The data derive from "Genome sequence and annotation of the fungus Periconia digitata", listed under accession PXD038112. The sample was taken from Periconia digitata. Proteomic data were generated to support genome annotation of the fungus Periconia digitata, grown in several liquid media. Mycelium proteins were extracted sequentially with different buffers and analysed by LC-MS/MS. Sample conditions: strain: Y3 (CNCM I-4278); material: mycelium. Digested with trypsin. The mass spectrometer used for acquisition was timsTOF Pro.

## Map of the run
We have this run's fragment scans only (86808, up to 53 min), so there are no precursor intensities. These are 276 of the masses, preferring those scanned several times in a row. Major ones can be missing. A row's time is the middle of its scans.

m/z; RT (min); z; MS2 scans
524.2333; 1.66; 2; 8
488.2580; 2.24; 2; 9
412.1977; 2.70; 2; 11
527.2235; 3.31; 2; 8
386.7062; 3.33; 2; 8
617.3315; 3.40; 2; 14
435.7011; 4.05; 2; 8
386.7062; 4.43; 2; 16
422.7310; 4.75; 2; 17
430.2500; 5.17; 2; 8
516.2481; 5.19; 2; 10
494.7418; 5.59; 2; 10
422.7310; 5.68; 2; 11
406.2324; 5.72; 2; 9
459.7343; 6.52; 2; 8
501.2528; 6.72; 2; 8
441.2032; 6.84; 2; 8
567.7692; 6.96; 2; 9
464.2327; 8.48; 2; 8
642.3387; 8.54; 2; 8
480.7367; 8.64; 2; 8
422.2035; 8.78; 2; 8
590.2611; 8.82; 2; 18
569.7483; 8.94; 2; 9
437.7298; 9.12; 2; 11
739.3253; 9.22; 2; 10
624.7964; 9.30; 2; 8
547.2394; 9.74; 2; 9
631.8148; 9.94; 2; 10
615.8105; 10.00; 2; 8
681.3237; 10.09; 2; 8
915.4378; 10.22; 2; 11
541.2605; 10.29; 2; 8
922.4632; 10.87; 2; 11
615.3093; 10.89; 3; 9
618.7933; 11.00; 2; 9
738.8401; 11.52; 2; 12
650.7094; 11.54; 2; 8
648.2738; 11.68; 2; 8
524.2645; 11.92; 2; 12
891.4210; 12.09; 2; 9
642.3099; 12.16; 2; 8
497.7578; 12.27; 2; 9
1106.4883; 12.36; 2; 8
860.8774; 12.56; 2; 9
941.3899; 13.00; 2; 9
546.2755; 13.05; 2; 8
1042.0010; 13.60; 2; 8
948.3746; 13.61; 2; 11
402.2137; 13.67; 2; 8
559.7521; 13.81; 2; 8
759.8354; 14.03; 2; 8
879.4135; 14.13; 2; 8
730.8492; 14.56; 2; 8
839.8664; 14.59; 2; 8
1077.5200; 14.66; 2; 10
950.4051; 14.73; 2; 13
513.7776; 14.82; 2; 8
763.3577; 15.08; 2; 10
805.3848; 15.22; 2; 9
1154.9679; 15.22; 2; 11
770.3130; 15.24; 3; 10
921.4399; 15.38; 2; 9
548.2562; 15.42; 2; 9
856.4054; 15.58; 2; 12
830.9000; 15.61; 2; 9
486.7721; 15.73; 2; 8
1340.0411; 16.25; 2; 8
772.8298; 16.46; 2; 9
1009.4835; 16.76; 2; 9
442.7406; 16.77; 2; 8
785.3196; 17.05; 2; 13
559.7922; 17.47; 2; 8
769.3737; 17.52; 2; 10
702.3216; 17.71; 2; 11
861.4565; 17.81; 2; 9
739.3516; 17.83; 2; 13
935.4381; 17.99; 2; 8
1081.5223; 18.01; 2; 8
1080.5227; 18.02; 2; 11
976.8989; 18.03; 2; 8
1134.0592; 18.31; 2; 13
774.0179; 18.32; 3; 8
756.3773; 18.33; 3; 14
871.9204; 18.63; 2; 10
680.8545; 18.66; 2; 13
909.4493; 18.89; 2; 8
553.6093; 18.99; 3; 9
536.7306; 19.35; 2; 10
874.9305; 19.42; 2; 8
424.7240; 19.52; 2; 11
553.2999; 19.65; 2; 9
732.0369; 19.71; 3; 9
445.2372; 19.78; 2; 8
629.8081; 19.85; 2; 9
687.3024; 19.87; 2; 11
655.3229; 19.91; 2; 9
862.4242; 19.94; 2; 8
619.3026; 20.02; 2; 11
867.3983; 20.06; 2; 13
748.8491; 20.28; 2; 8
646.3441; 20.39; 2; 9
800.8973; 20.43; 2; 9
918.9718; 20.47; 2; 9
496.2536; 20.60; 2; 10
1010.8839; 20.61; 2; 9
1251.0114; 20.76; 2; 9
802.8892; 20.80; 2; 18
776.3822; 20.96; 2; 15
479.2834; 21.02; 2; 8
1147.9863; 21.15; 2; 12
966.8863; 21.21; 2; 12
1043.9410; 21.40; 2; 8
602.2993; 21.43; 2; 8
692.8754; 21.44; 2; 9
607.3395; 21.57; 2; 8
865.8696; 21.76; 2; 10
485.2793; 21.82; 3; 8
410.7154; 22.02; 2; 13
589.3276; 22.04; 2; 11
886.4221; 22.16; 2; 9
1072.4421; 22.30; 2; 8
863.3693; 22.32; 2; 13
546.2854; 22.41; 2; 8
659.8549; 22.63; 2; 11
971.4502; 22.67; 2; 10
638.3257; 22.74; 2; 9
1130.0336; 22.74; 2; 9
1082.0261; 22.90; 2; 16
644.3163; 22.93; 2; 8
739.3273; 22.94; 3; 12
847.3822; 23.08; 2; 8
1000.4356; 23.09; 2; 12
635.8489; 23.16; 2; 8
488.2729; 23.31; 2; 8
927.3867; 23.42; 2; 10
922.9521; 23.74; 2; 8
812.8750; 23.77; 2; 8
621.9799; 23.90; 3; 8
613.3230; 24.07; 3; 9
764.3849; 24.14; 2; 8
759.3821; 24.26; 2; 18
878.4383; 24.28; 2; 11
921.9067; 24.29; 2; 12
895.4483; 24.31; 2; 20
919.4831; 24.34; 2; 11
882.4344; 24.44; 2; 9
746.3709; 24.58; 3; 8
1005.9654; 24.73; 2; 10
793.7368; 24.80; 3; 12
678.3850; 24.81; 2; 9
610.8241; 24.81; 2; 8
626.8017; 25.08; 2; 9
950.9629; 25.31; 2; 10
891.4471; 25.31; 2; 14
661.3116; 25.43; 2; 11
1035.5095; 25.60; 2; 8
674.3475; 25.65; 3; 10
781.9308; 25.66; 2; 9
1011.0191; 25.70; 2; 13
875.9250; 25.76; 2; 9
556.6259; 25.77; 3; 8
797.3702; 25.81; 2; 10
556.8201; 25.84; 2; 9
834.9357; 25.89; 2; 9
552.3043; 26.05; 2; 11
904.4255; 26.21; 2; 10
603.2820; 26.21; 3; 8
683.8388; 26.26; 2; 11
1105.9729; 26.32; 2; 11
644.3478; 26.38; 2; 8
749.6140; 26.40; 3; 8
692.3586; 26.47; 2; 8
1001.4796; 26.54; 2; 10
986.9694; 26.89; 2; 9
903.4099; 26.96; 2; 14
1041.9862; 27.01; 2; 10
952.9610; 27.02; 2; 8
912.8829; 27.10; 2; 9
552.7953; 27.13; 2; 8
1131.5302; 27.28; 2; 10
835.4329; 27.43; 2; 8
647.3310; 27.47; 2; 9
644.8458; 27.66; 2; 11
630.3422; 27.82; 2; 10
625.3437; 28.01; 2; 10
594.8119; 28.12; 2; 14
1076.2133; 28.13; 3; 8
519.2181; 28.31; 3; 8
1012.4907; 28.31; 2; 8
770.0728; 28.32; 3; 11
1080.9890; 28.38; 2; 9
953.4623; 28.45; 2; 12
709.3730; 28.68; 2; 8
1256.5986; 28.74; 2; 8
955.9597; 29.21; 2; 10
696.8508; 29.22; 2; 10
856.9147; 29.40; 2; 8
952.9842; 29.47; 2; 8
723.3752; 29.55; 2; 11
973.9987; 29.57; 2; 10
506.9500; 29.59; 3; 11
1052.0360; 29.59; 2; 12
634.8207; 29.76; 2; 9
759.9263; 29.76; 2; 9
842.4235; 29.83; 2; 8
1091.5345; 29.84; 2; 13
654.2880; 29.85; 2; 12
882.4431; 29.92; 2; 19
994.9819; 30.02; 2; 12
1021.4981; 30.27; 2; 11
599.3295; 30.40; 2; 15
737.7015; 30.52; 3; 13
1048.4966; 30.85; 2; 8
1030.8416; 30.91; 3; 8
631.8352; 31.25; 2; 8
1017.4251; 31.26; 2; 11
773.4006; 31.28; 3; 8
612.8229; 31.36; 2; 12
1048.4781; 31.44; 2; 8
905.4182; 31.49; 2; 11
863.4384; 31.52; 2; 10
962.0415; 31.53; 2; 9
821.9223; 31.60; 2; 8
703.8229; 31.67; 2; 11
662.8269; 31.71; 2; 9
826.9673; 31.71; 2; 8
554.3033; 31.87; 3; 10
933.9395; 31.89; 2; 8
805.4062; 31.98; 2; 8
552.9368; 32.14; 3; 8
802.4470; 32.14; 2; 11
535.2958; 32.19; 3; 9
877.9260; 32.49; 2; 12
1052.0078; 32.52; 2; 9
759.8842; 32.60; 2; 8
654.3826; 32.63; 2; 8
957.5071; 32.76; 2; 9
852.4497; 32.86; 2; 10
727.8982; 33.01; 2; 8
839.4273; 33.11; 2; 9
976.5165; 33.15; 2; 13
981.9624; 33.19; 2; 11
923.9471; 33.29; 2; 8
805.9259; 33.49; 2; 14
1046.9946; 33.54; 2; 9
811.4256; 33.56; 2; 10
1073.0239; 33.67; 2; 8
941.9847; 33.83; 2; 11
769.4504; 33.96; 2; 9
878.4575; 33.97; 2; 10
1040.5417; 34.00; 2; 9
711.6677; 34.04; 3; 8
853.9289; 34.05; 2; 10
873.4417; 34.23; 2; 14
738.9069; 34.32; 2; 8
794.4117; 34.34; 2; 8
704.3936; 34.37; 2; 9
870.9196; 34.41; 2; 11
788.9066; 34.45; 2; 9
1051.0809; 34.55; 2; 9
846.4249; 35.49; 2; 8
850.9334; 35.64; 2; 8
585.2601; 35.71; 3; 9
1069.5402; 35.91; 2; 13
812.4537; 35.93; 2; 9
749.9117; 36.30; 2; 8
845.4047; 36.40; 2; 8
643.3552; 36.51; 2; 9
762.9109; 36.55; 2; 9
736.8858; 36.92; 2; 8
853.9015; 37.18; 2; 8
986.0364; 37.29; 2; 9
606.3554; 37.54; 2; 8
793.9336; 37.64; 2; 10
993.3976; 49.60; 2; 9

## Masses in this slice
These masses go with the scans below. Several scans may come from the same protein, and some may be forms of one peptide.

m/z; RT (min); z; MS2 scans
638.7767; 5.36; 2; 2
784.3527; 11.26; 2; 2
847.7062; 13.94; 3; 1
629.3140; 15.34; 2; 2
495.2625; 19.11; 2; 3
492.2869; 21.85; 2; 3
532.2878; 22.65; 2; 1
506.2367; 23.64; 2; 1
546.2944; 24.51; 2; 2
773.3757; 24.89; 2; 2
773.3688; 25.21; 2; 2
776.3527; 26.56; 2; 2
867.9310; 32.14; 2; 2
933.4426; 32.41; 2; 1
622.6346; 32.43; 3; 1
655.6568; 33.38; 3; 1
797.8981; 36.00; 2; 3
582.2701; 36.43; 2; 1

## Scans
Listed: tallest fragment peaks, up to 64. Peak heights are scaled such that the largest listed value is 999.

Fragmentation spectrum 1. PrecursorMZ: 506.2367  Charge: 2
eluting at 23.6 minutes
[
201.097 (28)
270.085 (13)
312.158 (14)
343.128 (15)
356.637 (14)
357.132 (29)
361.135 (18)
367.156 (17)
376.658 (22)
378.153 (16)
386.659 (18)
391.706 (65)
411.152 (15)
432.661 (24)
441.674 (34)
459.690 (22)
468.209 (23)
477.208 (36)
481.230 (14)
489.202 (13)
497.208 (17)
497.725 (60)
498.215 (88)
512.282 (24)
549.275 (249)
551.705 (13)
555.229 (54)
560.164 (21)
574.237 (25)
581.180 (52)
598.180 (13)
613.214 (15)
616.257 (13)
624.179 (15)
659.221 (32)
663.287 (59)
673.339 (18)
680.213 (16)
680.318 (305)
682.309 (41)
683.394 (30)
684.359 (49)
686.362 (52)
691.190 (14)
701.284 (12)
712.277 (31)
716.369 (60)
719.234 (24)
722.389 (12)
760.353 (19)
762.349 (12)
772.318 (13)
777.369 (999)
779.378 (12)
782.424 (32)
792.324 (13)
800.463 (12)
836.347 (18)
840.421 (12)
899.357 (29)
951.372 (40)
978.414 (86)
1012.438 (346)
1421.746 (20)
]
Sequence: SFPMC(+57.02)TLR
How sure: uncertain, 45%
Other candidates: something else (uncertain, 55%)
Protein: Ubiquitin-activating enzyme E1 1 (PDIGIT_LOCUS1867, A0A9W4U4U1), if the peptide is right
Fragment ions: y(6) 777.37; y(5) 680.32; y(4) 549.28; p-NH3(2+) 497.73; y(5)-NH3 663.29; y(6)-NH3 760.35

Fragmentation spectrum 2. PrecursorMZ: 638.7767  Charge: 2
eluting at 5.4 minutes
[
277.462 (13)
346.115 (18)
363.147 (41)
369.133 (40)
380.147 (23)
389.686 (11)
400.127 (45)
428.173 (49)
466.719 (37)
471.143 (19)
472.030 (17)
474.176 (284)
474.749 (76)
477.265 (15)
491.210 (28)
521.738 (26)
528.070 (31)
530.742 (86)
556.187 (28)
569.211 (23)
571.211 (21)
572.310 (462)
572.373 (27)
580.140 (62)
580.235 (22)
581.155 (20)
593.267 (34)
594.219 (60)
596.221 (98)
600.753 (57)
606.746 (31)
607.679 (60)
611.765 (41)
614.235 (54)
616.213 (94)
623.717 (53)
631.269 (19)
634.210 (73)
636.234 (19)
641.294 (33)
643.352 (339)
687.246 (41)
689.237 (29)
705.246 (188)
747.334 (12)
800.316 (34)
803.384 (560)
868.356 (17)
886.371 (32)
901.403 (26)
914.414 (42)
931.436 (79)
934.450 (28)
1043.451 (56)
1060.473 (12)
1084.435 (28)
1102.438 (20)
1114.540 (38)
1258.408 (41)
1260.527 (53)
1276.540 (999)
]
Sequence: SEEQC(+57.02)APVNSR
How sure: secure, 99%
Protein: Ubiquitin-activating enzyme E1 1 (PDIGIT_LOCUS1867, A0A9W4U4U1)
Fragment ions: y(7) 803.38; y(5) 572.31; y(6) 643.35; b(4) 474.18; b(6) 705.25; y(9)(2+) 530.74; y(8) 931.44; b(5) 634.21; y(9)-NH3 1043.45; y(8)-NH3 914.41; b(10)-H2O 1084.44; y(9)-H2O(2+) 521.74; b(10) 1102.44; y(9) 1060.47

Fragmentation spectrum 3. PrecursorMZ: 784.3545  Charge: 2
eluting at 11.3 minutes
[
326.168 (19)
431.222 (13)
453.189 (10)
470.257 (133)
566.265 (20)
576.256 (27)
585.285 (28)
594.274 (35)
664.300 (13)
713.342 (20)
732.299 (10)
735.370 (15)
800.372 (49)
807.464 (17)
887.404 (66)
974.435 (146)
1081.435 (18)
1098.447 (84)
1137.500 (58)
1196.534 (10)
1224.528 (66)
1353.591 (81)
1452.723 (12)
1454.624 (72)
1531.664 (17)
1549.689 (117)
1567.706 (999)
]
Sequence: ITESYSSSQDPPEK
How sure: secure, 99%
Protein: Ubiquitin-activating enzyme E1 1 (PDIGIT_LOCUS1867, A0A9W4U4U1)
Fragment ions: p 1567.71; y(9) 974.44; y(4) 470.26; b(10) 1098.45; y(13) 1454.62; y(11) 1224.53; y(8) 887.40; y(10) 1137.50; y(7) 800.37; b(5) 594.27; y(5) 585.29; b(5)-H2O 576.26; y(6) 713.34; b(3)-H2O 326.17; b(10)-NH3 1081.44

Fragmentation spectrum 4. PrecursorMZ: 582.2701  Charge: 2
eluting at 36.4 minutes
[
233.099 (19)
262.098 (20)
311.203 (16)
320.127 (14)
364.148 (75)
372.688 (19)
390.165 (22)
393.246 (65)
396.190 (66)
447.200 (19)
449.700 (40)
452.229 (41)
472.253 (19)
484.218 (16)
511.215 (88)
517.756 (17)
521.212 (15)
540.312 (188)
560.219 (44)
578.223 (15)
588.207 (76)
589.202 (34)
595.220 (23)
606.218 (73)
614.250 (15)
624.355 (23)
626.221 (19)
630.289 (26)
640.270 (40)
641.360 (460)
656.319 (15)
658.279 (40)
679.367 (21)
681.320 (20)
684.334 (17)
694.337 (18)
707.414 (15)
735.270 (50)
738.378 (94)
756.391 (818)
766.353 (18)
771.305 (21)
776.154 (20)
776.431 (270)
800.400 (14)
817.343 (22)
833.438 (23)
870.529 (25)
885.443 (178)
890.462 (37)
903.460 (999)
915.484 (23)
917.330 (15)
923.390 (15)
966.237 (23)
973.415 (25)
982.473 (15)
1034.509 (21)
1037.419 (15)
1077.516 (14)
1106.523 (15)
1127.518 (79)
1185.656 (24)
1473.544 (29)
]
Sequence: EMFDTFFVK
How sure: secure, 99%
Protein: Ubiquitin-activating enzyme E1 1 (PDIGIT_LOCUS1867, A0A9W4U4U1)
Fragment ions: y(7) 903.46; y(6) 756.39; y(5) 641.36; y(4) 540.31; y(7)-H2O 885.44; y(6)-H2O 738.38; internal FDTF 511.22; internal FDT 364.15; b(5)-H2O 606.22; internal TFF 396.19; y(3) 393.25; y(7)(2+) 452.23; y(8) 1034.51; b(6) 771.31; a(2) 233.10; y(8)(2+) 517.76

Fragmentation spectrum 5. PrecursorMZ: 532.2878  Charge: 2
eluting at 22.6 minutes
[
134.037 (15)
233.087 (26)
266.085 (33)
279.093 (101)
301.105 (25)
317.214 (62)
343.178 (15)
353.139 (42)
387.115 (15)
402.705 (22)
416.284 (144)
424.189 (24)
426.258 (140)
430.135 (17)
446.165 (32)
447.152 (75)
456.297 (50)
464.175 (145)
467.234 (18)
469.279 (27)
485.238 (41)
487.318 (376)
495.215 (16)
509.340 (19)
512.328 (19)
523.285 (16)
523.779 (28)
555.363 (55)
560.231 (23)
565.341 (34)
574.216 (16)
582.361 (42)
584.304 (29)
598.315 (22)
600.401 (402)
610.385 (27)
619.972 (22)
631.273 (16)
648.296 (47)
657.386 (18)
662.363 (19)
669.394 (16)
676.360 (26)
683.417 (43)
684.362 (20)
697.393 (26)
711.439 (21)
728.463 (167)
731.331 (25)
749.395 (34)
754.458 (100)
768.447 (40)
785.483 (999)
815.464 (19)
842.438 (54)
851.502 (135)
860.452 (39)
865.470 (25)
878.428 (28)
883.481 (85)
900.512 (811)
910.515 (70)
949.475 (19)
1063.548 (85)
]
Sequence: YDGQIAVLGK
How sure: secure, 99%
Protein: Ubiquitin-activating enzyme E1 1 (PDIGIT_LOCUS1867, A0A9W4U4U1)
Fragment ions: y(8) 785.48; y(9) 900.51; y(6) 600.40; y(5) 487.32; y(7) 728.46; b(4) 464.18; y(4) 416.28; b(2) 279.09; y(9)-NH3 883.48; b(4)-NH3 447.15; y(3) 317.21; b(8)-H2O 842.44; b(6) 648.30; y(8)-NH3 768.45; b(8) 860.45; b(4)-H2O 446.17; p-NH3(2+) 523.78; b(5)-NH3 560.23; y(7)-NH3 711.44; p-H2O(2+) 523.29; b(6)-NH3 631.27

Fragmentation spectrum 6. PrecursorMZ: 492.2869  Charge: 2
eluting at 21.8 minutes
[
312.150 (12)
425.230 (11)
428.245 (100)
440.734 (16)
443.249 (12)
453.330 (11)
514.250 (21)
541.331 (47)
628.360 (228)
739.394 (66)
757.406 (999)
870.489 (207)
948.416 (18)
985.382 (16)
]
Sequence: LIESLPSPK
How sure: secure, 99%
Protein: Ubiquitin-activating enzyme E1 1 (PDIGIT_LOCUS1867, A0A9W4U4U1)
Fragment ions: y(7) 757.41; y(6) 628.36; y(8) 870.49; y(4) 428.25; y(7)-H2O 739.39; y(5) 541.33; b(4) 443.25; b(4)-H2O 425.23

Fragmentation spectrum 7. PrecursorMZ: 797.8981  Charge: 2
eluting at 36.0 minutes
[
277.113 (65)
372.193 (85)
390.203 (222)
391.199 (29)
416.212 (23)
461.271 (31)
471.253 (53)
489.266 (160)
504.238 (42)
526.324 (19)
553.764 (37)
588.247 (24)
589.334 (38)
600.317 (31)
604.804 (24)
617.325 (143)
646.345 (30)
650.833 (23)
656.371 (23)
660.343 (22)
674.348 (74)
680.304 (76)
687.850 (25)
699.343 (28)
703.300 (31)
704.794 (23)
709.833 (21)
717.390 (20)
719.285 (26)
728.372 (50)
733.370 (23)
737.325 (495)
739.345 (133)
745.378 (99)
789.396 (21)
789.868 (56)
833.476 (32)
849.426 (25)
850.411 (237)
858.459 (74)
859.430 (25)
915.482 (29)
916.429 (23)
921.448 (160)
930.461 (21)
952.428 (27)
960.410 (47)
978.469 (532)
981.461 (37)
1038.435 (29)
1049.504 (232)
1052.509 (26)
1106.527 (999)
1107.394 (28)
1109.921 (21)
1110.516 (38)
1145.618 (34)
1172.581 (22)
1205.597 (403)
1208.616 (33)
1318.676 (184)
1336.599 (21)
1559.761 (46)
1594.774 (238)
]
Sequence: EFLVGAGAIGC(+57.02)EMLK
How sure: secure, 99%
Protein: Ubiquitin-activating enzyme E1 1 (PDIGIT_LOCUS1867, A0A9W4U4U1)
Fragment ions: y(11) 1106.53; y(9) 978.47; y(6) 737.33; y(12) 1205.60; y(7) 850.41; y(10) 1049.50; b(3) 390.20; y(13) 1318.68; b(4) 489.27; y(8) 921.45; b(6) 617.33; b(8) 745.38; b(3)-H2O 372.19; y(5) 680.30; b(7) 674.35; b(9) 858.46; b(2) 277.11; b(4)-H2O 471.25; a(6) 589.33; y(11)(2+) 553.76; a(4) 461.27; b(10) 915.48; y(13)-H2O(2+) 650.83; y(14)(2+) 733.37; a(8) 717.39

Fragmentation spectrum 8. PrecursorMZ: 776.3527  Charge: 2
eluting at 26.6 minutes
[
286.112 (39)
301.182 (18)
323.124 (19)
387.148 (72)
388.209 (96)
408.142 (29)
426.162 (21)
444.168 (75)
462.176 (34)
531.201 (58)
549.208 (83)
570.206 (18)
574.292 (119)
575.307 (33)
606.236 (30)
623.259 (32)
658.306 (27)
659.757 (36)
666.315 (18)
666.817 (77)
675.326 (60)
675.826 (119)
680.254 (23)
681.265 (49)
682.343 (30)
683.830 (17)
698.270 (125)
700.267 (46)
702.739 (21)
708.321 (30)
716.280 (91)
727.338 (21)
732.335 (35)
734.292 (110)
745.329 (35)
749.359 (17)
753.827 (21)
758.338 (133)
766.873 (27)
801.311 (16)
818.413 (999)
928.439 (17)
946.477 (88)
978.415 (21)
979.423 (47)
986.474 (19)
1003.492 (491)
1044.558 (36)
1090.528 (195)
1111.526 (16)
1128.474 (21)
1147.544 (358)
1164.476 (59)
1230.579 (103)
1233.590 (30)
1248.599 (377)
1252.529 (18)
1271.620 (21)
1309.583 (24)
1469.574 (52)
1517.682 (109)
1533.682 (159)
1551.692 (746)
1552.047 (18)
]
Sequence: DSTTGSGQPFWSGPK
How sure: secure, 99%
Protein: Ubiquitin-activating enzyme E1 1 (PDIGIT_LOCUS1867, A0A9W4U4U1)
Fragment ions: y(7) 818.41; p 1551.69; y(9) 1003.49; y(12) 1248.60; y(11) 1147.54; y(10) 1090.53; y(5) 574.29; b(8) 734.29; y(12)-H2O 1230.58; y(4) 388.21; b(8)-H2O 716.28; y(8) 946.48; b(6) 549.21; y(13)-NH3(2+) 666.82; b(5)-H2O 444.17; b(4)-H2O 387.15; y(13)(2+) 675.33; b(11) 1164.48; b(6)-H2O 531.20; b(5) 462.18; b(7) 606.24; b(10) 978.42; y(9)-NH3 986.47; y(3) 301.18; y(13)-H2O(2+) 666.32

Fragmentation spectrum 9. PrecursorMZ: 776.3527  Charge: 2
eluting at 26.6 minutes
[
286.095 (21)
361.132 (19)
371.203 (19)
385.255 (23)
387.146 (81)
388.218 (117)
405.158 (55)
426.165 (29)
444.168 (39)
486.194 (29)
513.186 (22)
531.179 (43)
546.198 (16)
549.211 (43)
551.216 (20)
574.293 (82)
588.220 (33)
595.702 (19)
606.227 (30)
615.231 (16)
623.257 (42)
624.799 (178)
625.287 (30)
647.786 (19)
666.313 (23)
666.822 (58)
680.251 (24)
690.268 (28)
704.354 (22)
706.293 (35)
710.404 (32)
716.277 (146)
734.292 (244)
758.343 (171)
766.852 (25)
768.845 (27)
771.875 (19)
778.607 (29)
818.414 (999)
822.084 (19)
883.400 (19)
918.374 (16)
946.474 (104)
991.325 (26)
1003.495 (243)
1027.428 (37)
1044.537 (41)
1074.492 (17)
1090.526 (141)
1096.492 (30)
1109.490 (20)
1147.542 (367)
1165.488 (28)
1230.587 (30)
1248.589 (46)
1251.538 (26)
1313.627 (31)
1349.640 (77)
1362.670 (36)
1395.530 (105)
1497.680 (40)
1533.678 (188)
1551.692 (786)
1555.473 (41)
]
The same precursor as scan 8 and at about the same time. Shared peaks include scan 8's y(4), y(5), y(7), y(8), y(9), y(10), y(11) and y(12).
Sequence: DSTTGSGQPFWSGPK
How sure: secure, 99%
Protein: Ubiquitin-activating enzyme E1 1 (PDIGIT_LOCUS1867, A0A9W4U4U1)
Fragment ions: y(7) 818.41; p 1551.69; y(11) 1147.54; b(8) 734.29; y(9) 1003.50; y(12)(2+) 624.80; b(8)-H2O 716.28; y(10) 1090.53; y(4) 388.22; y(8) 946.47; y(5) 574.29; b(4)-H2O 387.15; y(13) 1349.64; b(4) 405.16; y(12) 1248.59; b(6) 549.21; b(5)-H2O 444.17; a(8) 706.29; b(7)-H2O 588.22; y(12)-H2O 1230.59; b(7) 606.23; b(12) 1251.54; y(13)-H2O(2+) 666.31

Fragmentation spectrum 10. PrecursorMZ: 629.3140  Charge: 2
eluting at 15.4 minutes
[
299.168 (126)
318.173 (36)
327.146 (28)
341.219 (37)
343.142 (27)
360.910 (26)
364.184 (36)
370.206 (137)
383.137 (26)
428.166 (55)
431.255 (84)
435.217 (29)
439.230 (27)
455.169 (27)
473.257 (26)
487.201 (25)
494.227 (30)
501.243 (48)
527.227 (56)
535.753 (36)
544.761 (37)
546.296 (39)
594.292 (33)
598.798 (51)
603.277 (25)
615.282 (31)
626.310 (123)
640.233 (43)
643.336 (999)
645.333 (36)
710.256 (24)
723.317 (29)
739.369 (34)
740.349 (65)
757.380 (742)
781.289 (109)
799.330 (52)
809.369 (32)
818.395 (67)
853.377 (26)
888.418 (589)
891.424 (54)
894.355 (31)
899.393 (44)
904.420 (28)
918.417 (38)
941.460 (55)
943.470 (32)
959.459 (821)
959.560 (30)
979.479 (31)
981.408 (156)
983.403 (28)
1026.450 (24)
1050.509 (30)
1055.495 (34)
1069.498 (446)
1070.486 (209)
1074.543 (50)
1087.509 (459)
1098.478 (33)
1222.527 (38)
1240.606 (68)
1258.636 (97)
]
Sequence: AVQAMNPDLNGK
How sure: secure, 99%
Protein: Ubiquitin-activating enzyme E1 1 (PDIGIT_LOCUS1867, A0A9W4U4U1)
Fragment ions: y(6) 643.34; y(9) 959.46; y(7) 757.38; y(8) 888.42; y(10) 1087.51; y(10)-H2O 1069.50; y(10)-NH3 1070.49; b(4) 370.21; b(3) 299.17; y(6)-NH3 626.31; y(4) 431.26; y(7)-NH3 740.35; y(9)-H2O 941.46; b(5) 501.24; y(3) 318.17; y(10)-NH3(2+) 535.75; y(7)-H2O 739.37; b(8)-H2O 809.37; b(6) 615.28; internal MNP 343.14

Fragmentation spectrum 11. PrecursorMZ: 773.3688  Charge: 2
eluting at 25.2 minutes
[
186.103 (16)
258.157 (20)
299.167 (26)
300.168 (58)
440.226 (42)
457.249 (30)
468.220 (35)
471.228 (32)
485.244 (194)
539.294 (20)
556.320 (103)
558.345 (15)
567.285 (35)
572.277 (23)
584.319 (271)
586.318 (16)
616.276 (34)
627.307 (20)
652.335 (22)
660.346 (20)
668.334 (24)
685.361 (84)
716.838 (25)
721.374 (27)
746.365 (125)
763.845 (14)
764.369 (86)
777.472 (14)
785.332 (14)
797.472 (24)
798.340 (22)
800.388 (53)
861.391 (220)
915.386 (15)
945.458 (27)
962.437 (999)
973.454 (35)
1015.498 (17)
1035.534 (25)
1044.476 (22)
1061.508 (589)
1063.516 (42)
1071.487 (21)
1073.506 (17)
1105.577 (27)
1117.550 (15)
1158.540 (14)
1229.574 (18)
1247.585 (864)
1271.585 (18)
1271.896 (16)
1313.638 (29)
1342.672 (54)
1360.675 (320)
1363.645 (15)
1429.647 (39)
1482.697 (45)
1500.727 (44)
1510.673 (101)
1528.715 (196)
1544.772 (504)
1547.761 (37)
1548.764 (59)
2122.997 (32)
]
Sequence: GQIWVTDNDQIEK
How sure: secure, 99%
Protein: Ubiquitin-activating enzyme E1 1 (PDIGIT_LOCUS1867, A0A9W4U4U1)
Fragment ions: y(8) 962.44; y(10) 1247.59; y(9) 1061.51; y(11) 1360.68; b(5) 584.32; y(7) 861.39; b(4) 485.24; y(6) 746.37; a(5) 556.32; p-H2O(2+) 764.37; b(6) 685.36; internal IW 300.17; y(11)-H2O 1342.67; b(7) 800.39; b(4)-NH3 468.22; b(5)-NH3 567.29; b(3) 299.17; b(6)-NH3 668.33; y(9)-NH3 1044.48; y(10)-H2O 1229.57

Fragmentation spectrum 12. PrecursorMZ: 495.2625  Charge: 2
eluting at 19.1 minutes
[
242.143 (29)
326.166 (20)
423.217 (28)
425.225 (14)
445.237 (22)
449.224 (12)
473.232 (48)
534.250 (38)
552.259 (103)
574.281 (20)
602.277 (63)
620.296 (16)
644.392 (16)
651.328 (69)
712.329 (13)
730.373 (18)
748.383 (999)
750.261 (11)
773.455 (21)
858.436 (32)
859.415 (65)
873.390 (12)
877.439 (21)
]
Sequence: LQPVEFEK
How sure: secure, 99%
Protein: Ubiquitin-activating enzyme E1 1 (PDIGIT_LOCUS1867, A0A9W4U4U1)
Fragment ions: y(6) 748.38; y(4) 552.26; y(5) 651.33; y(7)-NH3 859.42; internal PVEFE 602.28; internal PVEF 473.23; y(4)-H2O 534.25; y(7)-H2O 858.44; b(2) 242.14; y(3) 423.22; y(5)(2+) 326.17; y(6)-H2O 730.37

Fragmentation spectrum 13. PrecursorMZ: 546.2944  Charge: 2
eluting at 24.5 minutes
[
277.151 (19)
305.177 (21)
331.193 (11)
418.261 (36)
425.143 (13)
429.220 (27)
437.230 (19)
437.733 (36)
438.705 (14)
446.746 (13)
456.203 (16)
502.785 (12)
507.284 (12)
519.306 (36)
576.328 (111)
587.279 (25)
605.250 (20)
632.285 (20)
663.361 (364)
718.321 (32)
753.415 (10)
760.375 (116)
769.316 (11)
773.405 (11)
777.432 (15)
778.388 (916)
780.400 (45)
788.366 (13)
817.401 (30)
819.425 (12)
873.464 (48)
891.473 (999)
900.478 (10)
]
Sequence: SLLDSGTLGTK
How sure: secure, 99%
Protein: Ubiquitin-activating enzyme E1 1 (PDIGIT_LOCUS1867, A0A9W4U4U1)
Fragment ions: y(9) 891.47; y(8) 778.39; y(7) 663.36; y(8)-H2O 760.38; y(6) 576.33; y(9)-H2O 873.46; y(4) 418.26; y(9)-NH3(2+) 437.73; y(5) 519.31; y(3) 305.18; y(9)-H2O(2+) 437.23; y(10)(2+) 502.79

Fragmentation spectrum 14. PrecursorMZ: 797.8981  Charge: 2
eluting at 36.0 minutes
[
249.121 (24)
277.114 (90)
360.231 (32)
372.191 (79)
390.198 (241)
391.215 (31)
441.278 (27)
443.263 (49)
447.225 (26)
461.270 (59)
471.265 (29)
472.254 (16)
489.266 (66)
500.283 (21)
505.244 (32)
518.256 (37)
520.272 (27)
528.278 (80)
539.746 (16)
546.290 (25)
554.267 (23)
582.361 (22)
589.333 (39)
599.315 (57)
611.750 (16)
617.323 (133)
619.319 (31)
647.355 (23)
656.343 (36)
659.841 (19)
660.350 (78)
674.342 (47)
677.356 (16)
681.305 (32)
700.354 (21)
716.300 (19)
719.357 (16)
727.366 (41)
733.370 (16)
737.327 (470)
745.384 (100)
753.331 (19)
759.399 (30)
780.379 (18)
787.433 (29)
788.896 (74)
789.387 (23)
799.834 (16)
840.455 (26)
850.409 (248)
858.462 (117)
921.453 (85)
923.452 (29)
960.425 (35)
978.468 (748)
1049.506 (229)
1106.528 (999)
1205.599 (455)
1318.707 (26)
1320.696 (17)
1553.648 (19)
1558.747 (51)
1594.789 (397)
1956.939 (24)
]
Same precursor as scan 7 and at about the same time. Recurring here: that scan's y(6), y(7), y(8), y(9), y(10), y(11), y(12) and y(14)(2+).
Sequence: EFLVGAGAIGC(+57.02)EMLK
How sure: secure, 99%
Protein: Ubiquitin-activating enzyme E1 1 (PDIGIT_LOCUS1867, A0A9W4U4U1)
Fragment ions: y(11) 1106.53; y(9) 978.47; y(6) 737.33; y(12) 1205.60; p 1594.79; y(7) 850.41; b(3) 390.20; y(10) 1049.51; b(6) 617.32; b(9) 858.46; b(8) 745.38; b(2) 277.11; y(8) 921.45; b(5)-H2O 528.28; b(3)-H2O 372.19; p-H2O(2+) 788.90; b(4) 489.27; a(4) 461.27; b(6)-H2O 599.32; b(7) 674.34; b(8)-H2O 727.37; a(6) 589.33; b(7)-H2O 656.34; b(4)-H2O 471.27; y(4) 520.27; b(9)-H2O 840.46; b(5) 546.29; a(2) 249.12; p-NH3(2+) 789.39; y(13)(2+) 659.84; y(14)(2+) 733.37

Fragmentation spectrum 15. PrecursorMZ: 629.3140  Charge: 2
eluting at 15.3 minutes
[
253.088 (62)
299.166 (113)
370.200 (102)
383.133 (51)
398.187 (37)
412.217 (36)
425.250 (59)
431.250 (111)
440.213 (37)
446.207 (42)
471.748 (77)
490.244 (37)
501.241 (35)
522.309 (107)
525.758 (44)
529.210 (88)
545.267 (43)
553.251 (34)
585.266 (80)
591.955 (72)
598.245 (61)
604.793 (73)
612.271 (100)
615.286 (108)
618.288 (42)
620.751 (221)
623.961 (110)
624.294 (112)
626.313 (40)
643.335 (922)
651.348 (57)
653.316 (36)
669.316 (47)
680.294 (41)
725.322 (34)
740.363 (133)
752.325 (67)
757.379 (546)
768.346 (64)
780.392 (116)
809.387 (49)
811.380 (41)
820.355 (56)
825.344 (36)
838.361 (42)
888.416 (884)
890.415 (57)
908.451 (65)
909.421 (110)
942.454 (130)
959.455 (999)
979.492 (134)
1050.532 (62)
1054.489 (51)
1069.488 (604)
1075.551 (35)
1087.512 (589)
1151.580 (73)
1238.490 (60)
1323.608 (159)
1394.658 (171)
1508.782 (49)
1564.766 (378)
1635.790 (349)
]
The same precursor as scan 10 and at about the same time. The peaks in common include that scan's b(4), b(5), b(6), y(6), y(7), y(8), y(9) and y(10).
Sequence: AVQAMNPDLNGK
How sure: secure, 99%
Protein: Ubiquitin-activating enzyme E1 1 (PDIGIT_LOCUS1867, A0A9W4U4U1)
Fragment ions: y(9) 959.46; y(6) 643.34; y(8) 888.42; y(10)-H2O 1069.49; y(10) 1087.51; y(7) 757.38; b(3) 299.17; b(6) 615.29; b(4) 370.20; b(10) 1054.49; y(6)-NH3 626.31; internal NPDL 440.21; b(5) 501.24
Likely also present: DHAGLADGTAAQEEHLPR/3 at m/z 629.97, with y(4) 522.31; y(5) 651.35; b(7) 680.29; y(6) 780.39; b(9) 838.36; y(7) 908.45; y(8) 979.49; y(12) 1323.61; y(13) 1394.66; y(15) 1564.77; y(16) 1635.79

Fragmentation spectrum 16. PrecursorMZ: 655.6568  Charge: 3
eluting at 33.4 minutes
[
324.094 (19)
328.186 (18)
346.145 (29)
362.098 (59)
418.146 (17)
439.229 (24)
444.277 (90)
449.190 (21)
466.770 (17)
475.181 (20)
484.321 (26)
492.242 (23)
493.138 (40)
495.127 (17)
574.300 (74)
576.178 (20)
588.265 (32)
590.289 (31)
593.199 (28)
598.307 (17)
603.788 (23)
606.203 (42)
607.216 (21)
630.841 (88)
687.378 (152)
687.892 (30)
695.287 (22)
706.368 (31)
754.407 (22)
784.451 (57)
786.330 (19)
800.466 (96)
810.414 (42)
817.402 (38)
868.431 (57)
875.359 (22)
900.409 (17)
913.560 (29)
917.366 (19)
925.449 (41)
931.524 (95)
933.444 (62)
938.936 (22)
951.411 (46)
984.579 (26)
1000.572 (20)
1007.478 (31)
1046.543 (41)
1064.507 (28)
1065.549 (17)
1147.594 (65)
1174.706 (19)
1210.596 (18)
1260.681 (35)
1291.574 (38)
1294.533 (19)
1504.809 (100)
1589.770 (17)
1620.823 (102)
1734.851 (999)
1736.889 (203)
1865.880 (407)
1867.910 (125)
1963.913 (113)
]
Sequence: VMDDMIITDFKPDPTVK
How sure: secure, 99%
Protein: Ubiquitin-activating enzyme E1 1 (PDIGIT_LOCUS1867, A0A9W4U4U1)
Fragment ions: y(15) 1734.85; y(16) 1865.88; y(12)(2+) 687.38; y(13) 1504.81; y(8) 931.52; y(4) 444.28; y(11)(2+) 630.84; y(10)(2+) 574.30; y(10) 1147.59; y(16)(2+) 933.44; internal MDD 362.10; y(7) 784.45; y(14)(2+) 810.41; y(9) 1046.54; internal MDDM 493.14; b(11)-H2O 1291.57; y(11) 1260.68; b(3) 346.15; internal TDFK 492.24; internal DDMI 475.18

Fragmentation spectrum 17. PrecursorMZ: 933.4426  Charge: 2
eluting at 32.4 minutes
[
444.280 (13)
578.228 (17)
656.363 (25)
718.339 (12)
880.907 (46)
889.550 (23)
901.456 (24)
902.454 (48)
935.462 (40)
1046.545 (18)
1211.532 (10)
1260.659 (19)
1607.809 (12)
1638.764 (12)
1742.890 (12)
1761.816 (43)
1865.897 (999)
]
Against scan 16, the neutral mass is about 99.08 Da lighter. Recurring here: that scan's y(4), y(9) and y(11).
Sequence: MDDMIITDFKPDPTVK
How sure: favoured, 80%
Other candidates: something else (outside chance, 20%)
Protein: Ubiquitin-activating enzyme E1 1 (PDIGIT_LOCUS1867, A0A9W4U4U1), if the peptide is right
Fragment ions: p 1865.90; y(6) 656.36; y(11) 1260.66; y(9) 1046.55; y(4) 444.28

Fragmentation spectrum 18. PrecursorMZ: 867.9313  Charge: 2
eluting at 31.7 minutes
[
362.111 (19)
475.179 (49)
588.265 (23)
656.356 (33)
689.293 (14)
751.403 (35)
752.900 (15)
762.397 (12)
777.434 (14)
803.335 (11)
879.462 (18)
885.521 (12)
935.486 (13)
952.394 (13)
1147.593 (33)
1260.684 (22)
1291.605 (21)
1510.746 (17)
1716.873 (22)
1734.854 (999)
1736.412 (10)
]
Sequence: DDMIITDFKPDPTVK
How sure: probable, 90%
Protein: Ubiquitin-activating enzyme E1 1 (PDIGIT_LOCUS1867, A0A9W4U4U1)
Fragment ions: p 1734.85; b(4) 475.18; y(6) 656.36; y(10) 1147.59; b(5) 588.27; y(11) 1260.68; y(13)(2+) 752.90

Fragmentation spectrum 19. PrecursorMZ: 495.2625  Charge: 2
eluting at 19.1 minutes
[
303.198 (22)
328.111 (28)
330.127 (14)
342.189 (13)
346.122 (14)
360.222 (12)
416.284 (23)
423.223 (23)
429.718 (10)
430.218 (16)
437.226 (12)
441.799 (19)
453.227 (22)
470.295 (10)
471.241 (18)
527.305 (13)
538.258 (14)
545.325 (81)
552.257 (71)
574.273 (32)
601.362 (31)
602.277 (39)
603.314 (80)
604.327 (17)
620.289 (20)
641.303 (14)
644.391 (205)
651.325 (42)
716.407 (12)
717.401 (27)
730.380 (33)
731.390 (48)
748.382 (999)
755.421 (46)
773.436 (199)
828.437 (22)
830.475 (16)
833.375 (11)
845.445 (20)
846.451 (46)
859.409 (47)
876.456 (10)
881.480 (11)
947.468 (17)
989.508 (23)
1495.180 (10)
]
Same precursor as scan 12 and at about the same time. Recurring here: that scan's y(3), y(4), y(5) and y(6).
Sequence: LQPVEFEK
How sure: secure, 99%
Protein: Ubiquitin-activating enzyme E1 1 (PDIGIT_LOCUS1867, A0A9W4U4U1)
Fragment ions: y(6) 748.38; y(4) 552.26; y(7)-NH3 859.41; y(5) 651.33; internal PVEFE 602.28; y(6)-H2O 730.38; y(3) 423.22; y(7)-NH3(2+) 430.22; y(7) 876.46; y(7)-H2O(2+) 429.72

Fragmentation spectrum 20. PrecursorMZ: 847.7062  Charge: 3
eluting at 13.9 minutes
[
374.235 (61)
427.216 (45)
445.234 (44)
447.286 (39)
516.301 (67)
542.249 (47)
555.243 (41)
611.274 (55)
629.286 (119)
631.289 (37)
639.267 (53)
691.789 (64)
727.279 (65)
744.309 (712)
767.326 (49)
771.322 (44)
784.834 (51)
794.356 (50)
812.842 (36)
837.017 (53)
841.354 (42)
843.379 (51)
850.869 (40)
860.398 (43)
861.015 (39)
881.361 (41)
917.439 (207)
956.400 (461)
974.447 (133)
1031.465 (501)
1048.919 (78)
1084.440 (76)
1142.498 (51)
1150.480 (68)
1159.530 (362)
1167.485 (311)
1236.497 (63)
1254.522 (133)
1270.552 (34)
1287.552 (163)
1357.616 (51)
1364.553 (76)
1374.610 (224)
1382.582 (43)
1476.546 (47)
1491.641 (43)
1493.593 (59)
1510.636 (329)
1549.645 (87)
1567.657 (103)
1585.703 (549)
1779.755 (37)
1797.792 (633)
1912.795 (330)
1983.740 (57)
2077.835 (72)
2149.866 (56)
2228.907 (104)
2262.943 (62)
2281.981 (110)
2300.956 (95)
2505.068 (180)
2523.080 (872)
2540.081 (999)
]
Sequence: IQANDSDPDPNSQQGGGDDNAALNK
How sure: secure, 99%
Protein: Ubiquitin-activating enzyme E1 1 (PDIGIT_LOCUS1867, A0A9W4U4U1)
Fragment ions: b(7) 744.31; y(18) 1797.79; y(16) 1585.70; y(11) 1031.47; b(9) 956.40; y(12) 1159.53; y(19) 1912.80; b(14) 1510.64; b(11) 1167.49; y(14) 1374.61; y(9) 917.44; b(12) 1254.52; y(10) 974.45; b(6) 629.29; y(23)-H2O 2281.98; y(22) 2228.91; b(15) 1567.66; b(15)-H2O 1549.65; y(21)-H2O(2+) 1048.92; b(13)-H2O 1364.55; y(23)(2+) 1150.48; y(5) 516.30; b(7)-NH3 727.28; b(12)-H2O 1236.50; b(23)-H2O 2262.94; y(3) 374.24; b(14)-NH3 1493.59; b(22)-H2O 2149.87; b(6)-H2O 611.27; internal PDPNSQ 639.27; y(16)-NH3(2+) 784.83; y(12)-NH3 1142.50; y(8)-NH3 843.38; y(14)-NH3 1357.62; y(23)(3+) 767.33; b(5) 542.25; y(8) 860.40; b(13) 1382.58; b(8) 841.35; y(17)(2+) 850.87; y(18)-H2O 1779.76; y(13)-NH3 1270.55

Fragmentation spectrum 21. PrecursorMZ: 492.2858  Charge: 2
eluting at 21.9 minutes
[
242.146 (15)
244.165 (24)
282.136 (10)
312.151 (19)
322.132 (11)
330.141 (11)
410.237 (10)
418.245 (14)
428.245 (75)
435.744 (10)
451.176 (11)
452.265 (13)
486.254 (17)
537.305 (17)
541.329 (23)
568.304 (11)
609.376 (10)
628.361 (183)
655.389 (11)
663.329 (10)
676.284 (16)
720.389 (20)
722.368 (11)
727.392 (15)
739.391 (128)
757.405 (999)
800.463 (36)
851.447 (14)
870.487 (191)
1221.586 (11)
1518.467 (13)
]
Same precursor as scan 6 and at about the same time. Shared peaks include scan 6's y(4), y(5), y(6), y(7) and y(8).
Sequence: LIESLPSPK
How sure: secure, 99%
Protein: Ubiquitin-activating enzyme E1 1 (PDIGIT_LOCUS1867, A0A9W4U4U1)
Fragment ions: y(7) 757.41; y(8) 870.49; y(6) 628.36; y(7)-H2O 739.39; y(4) 428.25; y(2) 244.17; y(5) 541.33; y(4)-H2O 410.24; y(8)(2+) 435.74

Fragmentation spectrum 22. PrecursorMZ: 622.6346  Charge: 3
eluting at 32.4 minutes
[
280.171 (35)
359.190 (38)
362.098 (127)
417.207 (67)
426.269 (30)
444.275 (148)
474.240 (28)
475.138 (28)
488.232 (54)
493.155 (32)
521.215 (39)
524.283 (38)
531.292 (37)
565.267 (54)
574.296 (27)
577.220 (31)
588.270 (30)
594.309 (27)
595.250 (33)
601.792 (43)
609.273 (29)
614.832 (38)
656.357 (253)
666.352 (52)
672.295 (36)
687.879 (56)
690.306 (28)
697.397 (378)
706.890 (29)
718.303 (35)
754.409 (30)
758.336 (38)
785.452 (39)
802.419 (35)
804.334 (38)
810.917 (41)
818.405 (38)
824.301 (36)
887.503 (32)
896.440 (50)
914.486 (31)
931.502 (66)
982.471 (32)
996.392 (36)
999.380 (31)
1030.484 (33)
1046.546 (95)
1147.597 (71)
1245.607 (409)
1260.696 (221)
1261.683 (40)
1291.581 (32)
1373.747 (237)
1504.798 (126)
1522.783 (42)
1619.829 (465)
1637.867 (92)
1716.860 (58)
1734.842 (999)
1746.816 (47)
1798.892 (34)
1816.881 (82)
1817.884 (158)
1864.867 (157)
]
Relative to scan 16, this peptide measures about 99.07 Da lighter. Shared peaks include scan 16's y(4), y(9), y(10), y(10)(2+), y(11), y(13) and y(15).
Sequence: MDDMIITDFKPDPTVK
How sure: secure, 99%
Protein: Ubiquitin-activating enzyme E1 1 (PDIGIT_LOCUS1867, A0A9W4U4U1)
Fragment ions: y(15) 1734.84; y(14) 1619.83; y(6) 656.36; y(12) 1373.75; y(11) 1260.70; y(4) 444.28; b(3) 362.10; y(13) 1504.80; y(9) 1046.55; y(10) 1147.60; y(8) 931.50; y(15)-H2O 1716.86; y(8)-NH3 914.49; y(4)-H2O 426.27; b(4)-H2O 475.14; y(10)(2+) 574.30

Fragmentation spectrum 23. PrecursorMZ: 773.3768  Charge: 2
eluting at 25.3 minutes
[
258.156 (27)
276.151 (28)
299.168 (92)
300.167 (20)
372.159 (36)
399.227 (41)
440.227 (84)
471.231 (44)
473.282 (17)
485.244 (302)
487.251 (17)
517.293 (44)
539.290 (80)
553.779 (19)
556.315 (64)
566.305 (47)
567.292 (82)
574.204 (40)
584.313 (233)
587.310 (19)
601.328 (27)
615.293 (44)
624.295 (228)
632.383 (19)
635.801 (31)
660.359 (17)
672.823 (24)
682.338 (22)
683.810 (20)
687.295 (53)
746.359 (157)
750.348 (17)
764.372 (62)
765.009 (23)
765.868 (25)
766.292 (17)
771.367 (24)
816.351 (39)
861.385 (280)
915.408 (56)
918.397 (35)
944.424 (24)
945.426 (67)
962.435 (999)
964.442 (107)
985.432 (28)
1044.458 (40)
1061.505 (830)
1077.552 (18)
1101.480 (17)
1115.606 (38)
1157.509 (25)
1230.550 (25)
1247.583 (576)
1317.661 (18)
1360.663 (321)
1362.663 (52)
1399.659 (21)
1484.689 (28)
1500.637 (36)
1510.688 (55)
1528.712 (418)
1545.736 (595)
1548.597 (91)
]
The same precursor as scan 11 and at about the same time. Shared peaks include that scan's b(4), b(5), y(6), y(7), y(8), y(9), y(10) and y(11).
Sequence: GQIWVTDNDQIEK
How sure: secure, 99%
Protein: Ubiquitin-activating enzyme E1 1 (PDIGIT_LOCUS1867, A0A9W4U4U1)
Fragment ions: y(8) 962.44; y(9) 1061.51; p 1545.74; y(10) 1247.58; y(11) 1360.66; b(4) 485.24; y(7) 861.39; b(5) 584.31; y(10)(2+) 624.30; y(6) 746.36; b(3) 299.17; b(5)-NH3 567.29; a(5) 556.32; p-H2O(2+) 764.37; b(5)-H2O 566.31; y(4) 517.29; y(5)-NH3 615.29; y(2) 276.15; y(10)-NH3 1230.55; b(10) 1157.51; y(8)-H2O 944.42; internal IW 300.17

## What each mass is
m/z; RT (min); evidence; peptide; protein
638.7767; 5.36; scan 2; SEEQC(+57.02)APVNSR; Ubiquitin-activating enzyme E1 1 (A0A9W4U4U1)
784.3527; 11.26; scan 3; ITESYSSSQDPPEK; Ubiquitin-activating enzyme E1 1 (A0A9W4U4U1)
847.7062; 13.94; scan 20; IQANDSDPDPNSQQGGGDDNAALNK; Ubiquitin-activating enzyme E1 1 (A0A9W4U4U1)
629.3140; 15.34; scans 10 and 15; AVQAMNPDLNGK; Ubiquitin-activating enzyme E1 1 (A0A9W4U4U1)
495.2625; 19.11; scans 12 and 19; LQPVEFEK; Ubiquitin-activating enzyme E1 1 (A0A9W4U4U1)
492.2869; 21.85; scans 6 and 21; LIESLPSPK; Ubiquitin-activating enzyme E1 1 (A0A9W4U4U1)
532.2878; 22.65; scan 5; YDGQIAVLGK; Ubiquitin-activating enzyme E1 1 (A0A9W4U4U1)
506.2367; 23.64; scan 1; SFPMC(+57.02)TLR (only a guess); Ubiquitin-activating enzyme E1 1 (A0A9W4U4U1), if the peptide is right
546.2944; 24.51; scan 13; SLLDSGTLGTK; Ubiquitin-activating enzyme E1 1 (A0A9W4U4U1)
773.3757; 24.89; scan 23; GQIWVTDNDQIEK; Ubiquitin-activating enzyme E1 1 (A0A9W4U4U1)
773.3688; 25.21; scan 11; GQIWVTDNDQIEK; Ubiquitin-activating enzyme E1 1 (A0A9W4U4U1)
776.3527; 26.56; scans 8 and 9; DSTTGSGQPFWSGPK; Ubiquitin-activating enzyme E1 1 (A0A9W4U4U1)
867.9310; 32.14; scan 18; DDMIITDFKPDPTVK; Ubiquitin-activating enzyme E1 1 (A0A9W4U4U1)
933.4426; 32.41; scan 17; MDDMIITDFKPDPTVK (uncertain); Ubiquitin-activating enzyme E1 1 (A0A9W4U4U1), if the peptide is right
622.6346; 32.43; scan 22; MDDMIITDFKPDPTVK; Ubiquitin-activating enzyme E1 1 (A0A9W4U4U1)
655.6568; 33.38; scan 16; VMDDMIITDFKPDPTVK; Ubiquitin-activating enzyme E1 1 (A0A9W4U4U1)
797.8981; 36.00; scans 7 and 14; EFLVGAGAIGC(+57.02)EMLK; Ubiquitin-activating enzyme E1 1 (A0A9W4U4U1)
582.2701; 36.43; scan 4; EMFDTFFVK; Ubiquitin-activating enzyme E1 1 (A0A9W4U4U1)

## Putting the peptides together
- Scans 2, 3, 4, 5, 6, 7, 8, 9, 10, 11, 12, 13, 14, 15, 16, 18, 19, 20, 21, 22 and 23: 15 peptides of Ubiquitin-activating enzyme E1 1 (PDIGIT_LOCUS1867, A0A9W4U4U1). These scans cover residues 414-434, 445-459, 472-484, 509-520, 570-580, 590-603, 626-634, 707-721, 766-816 and 823-830 of its 1036 residues. Scans 1 and 17 may belong here too.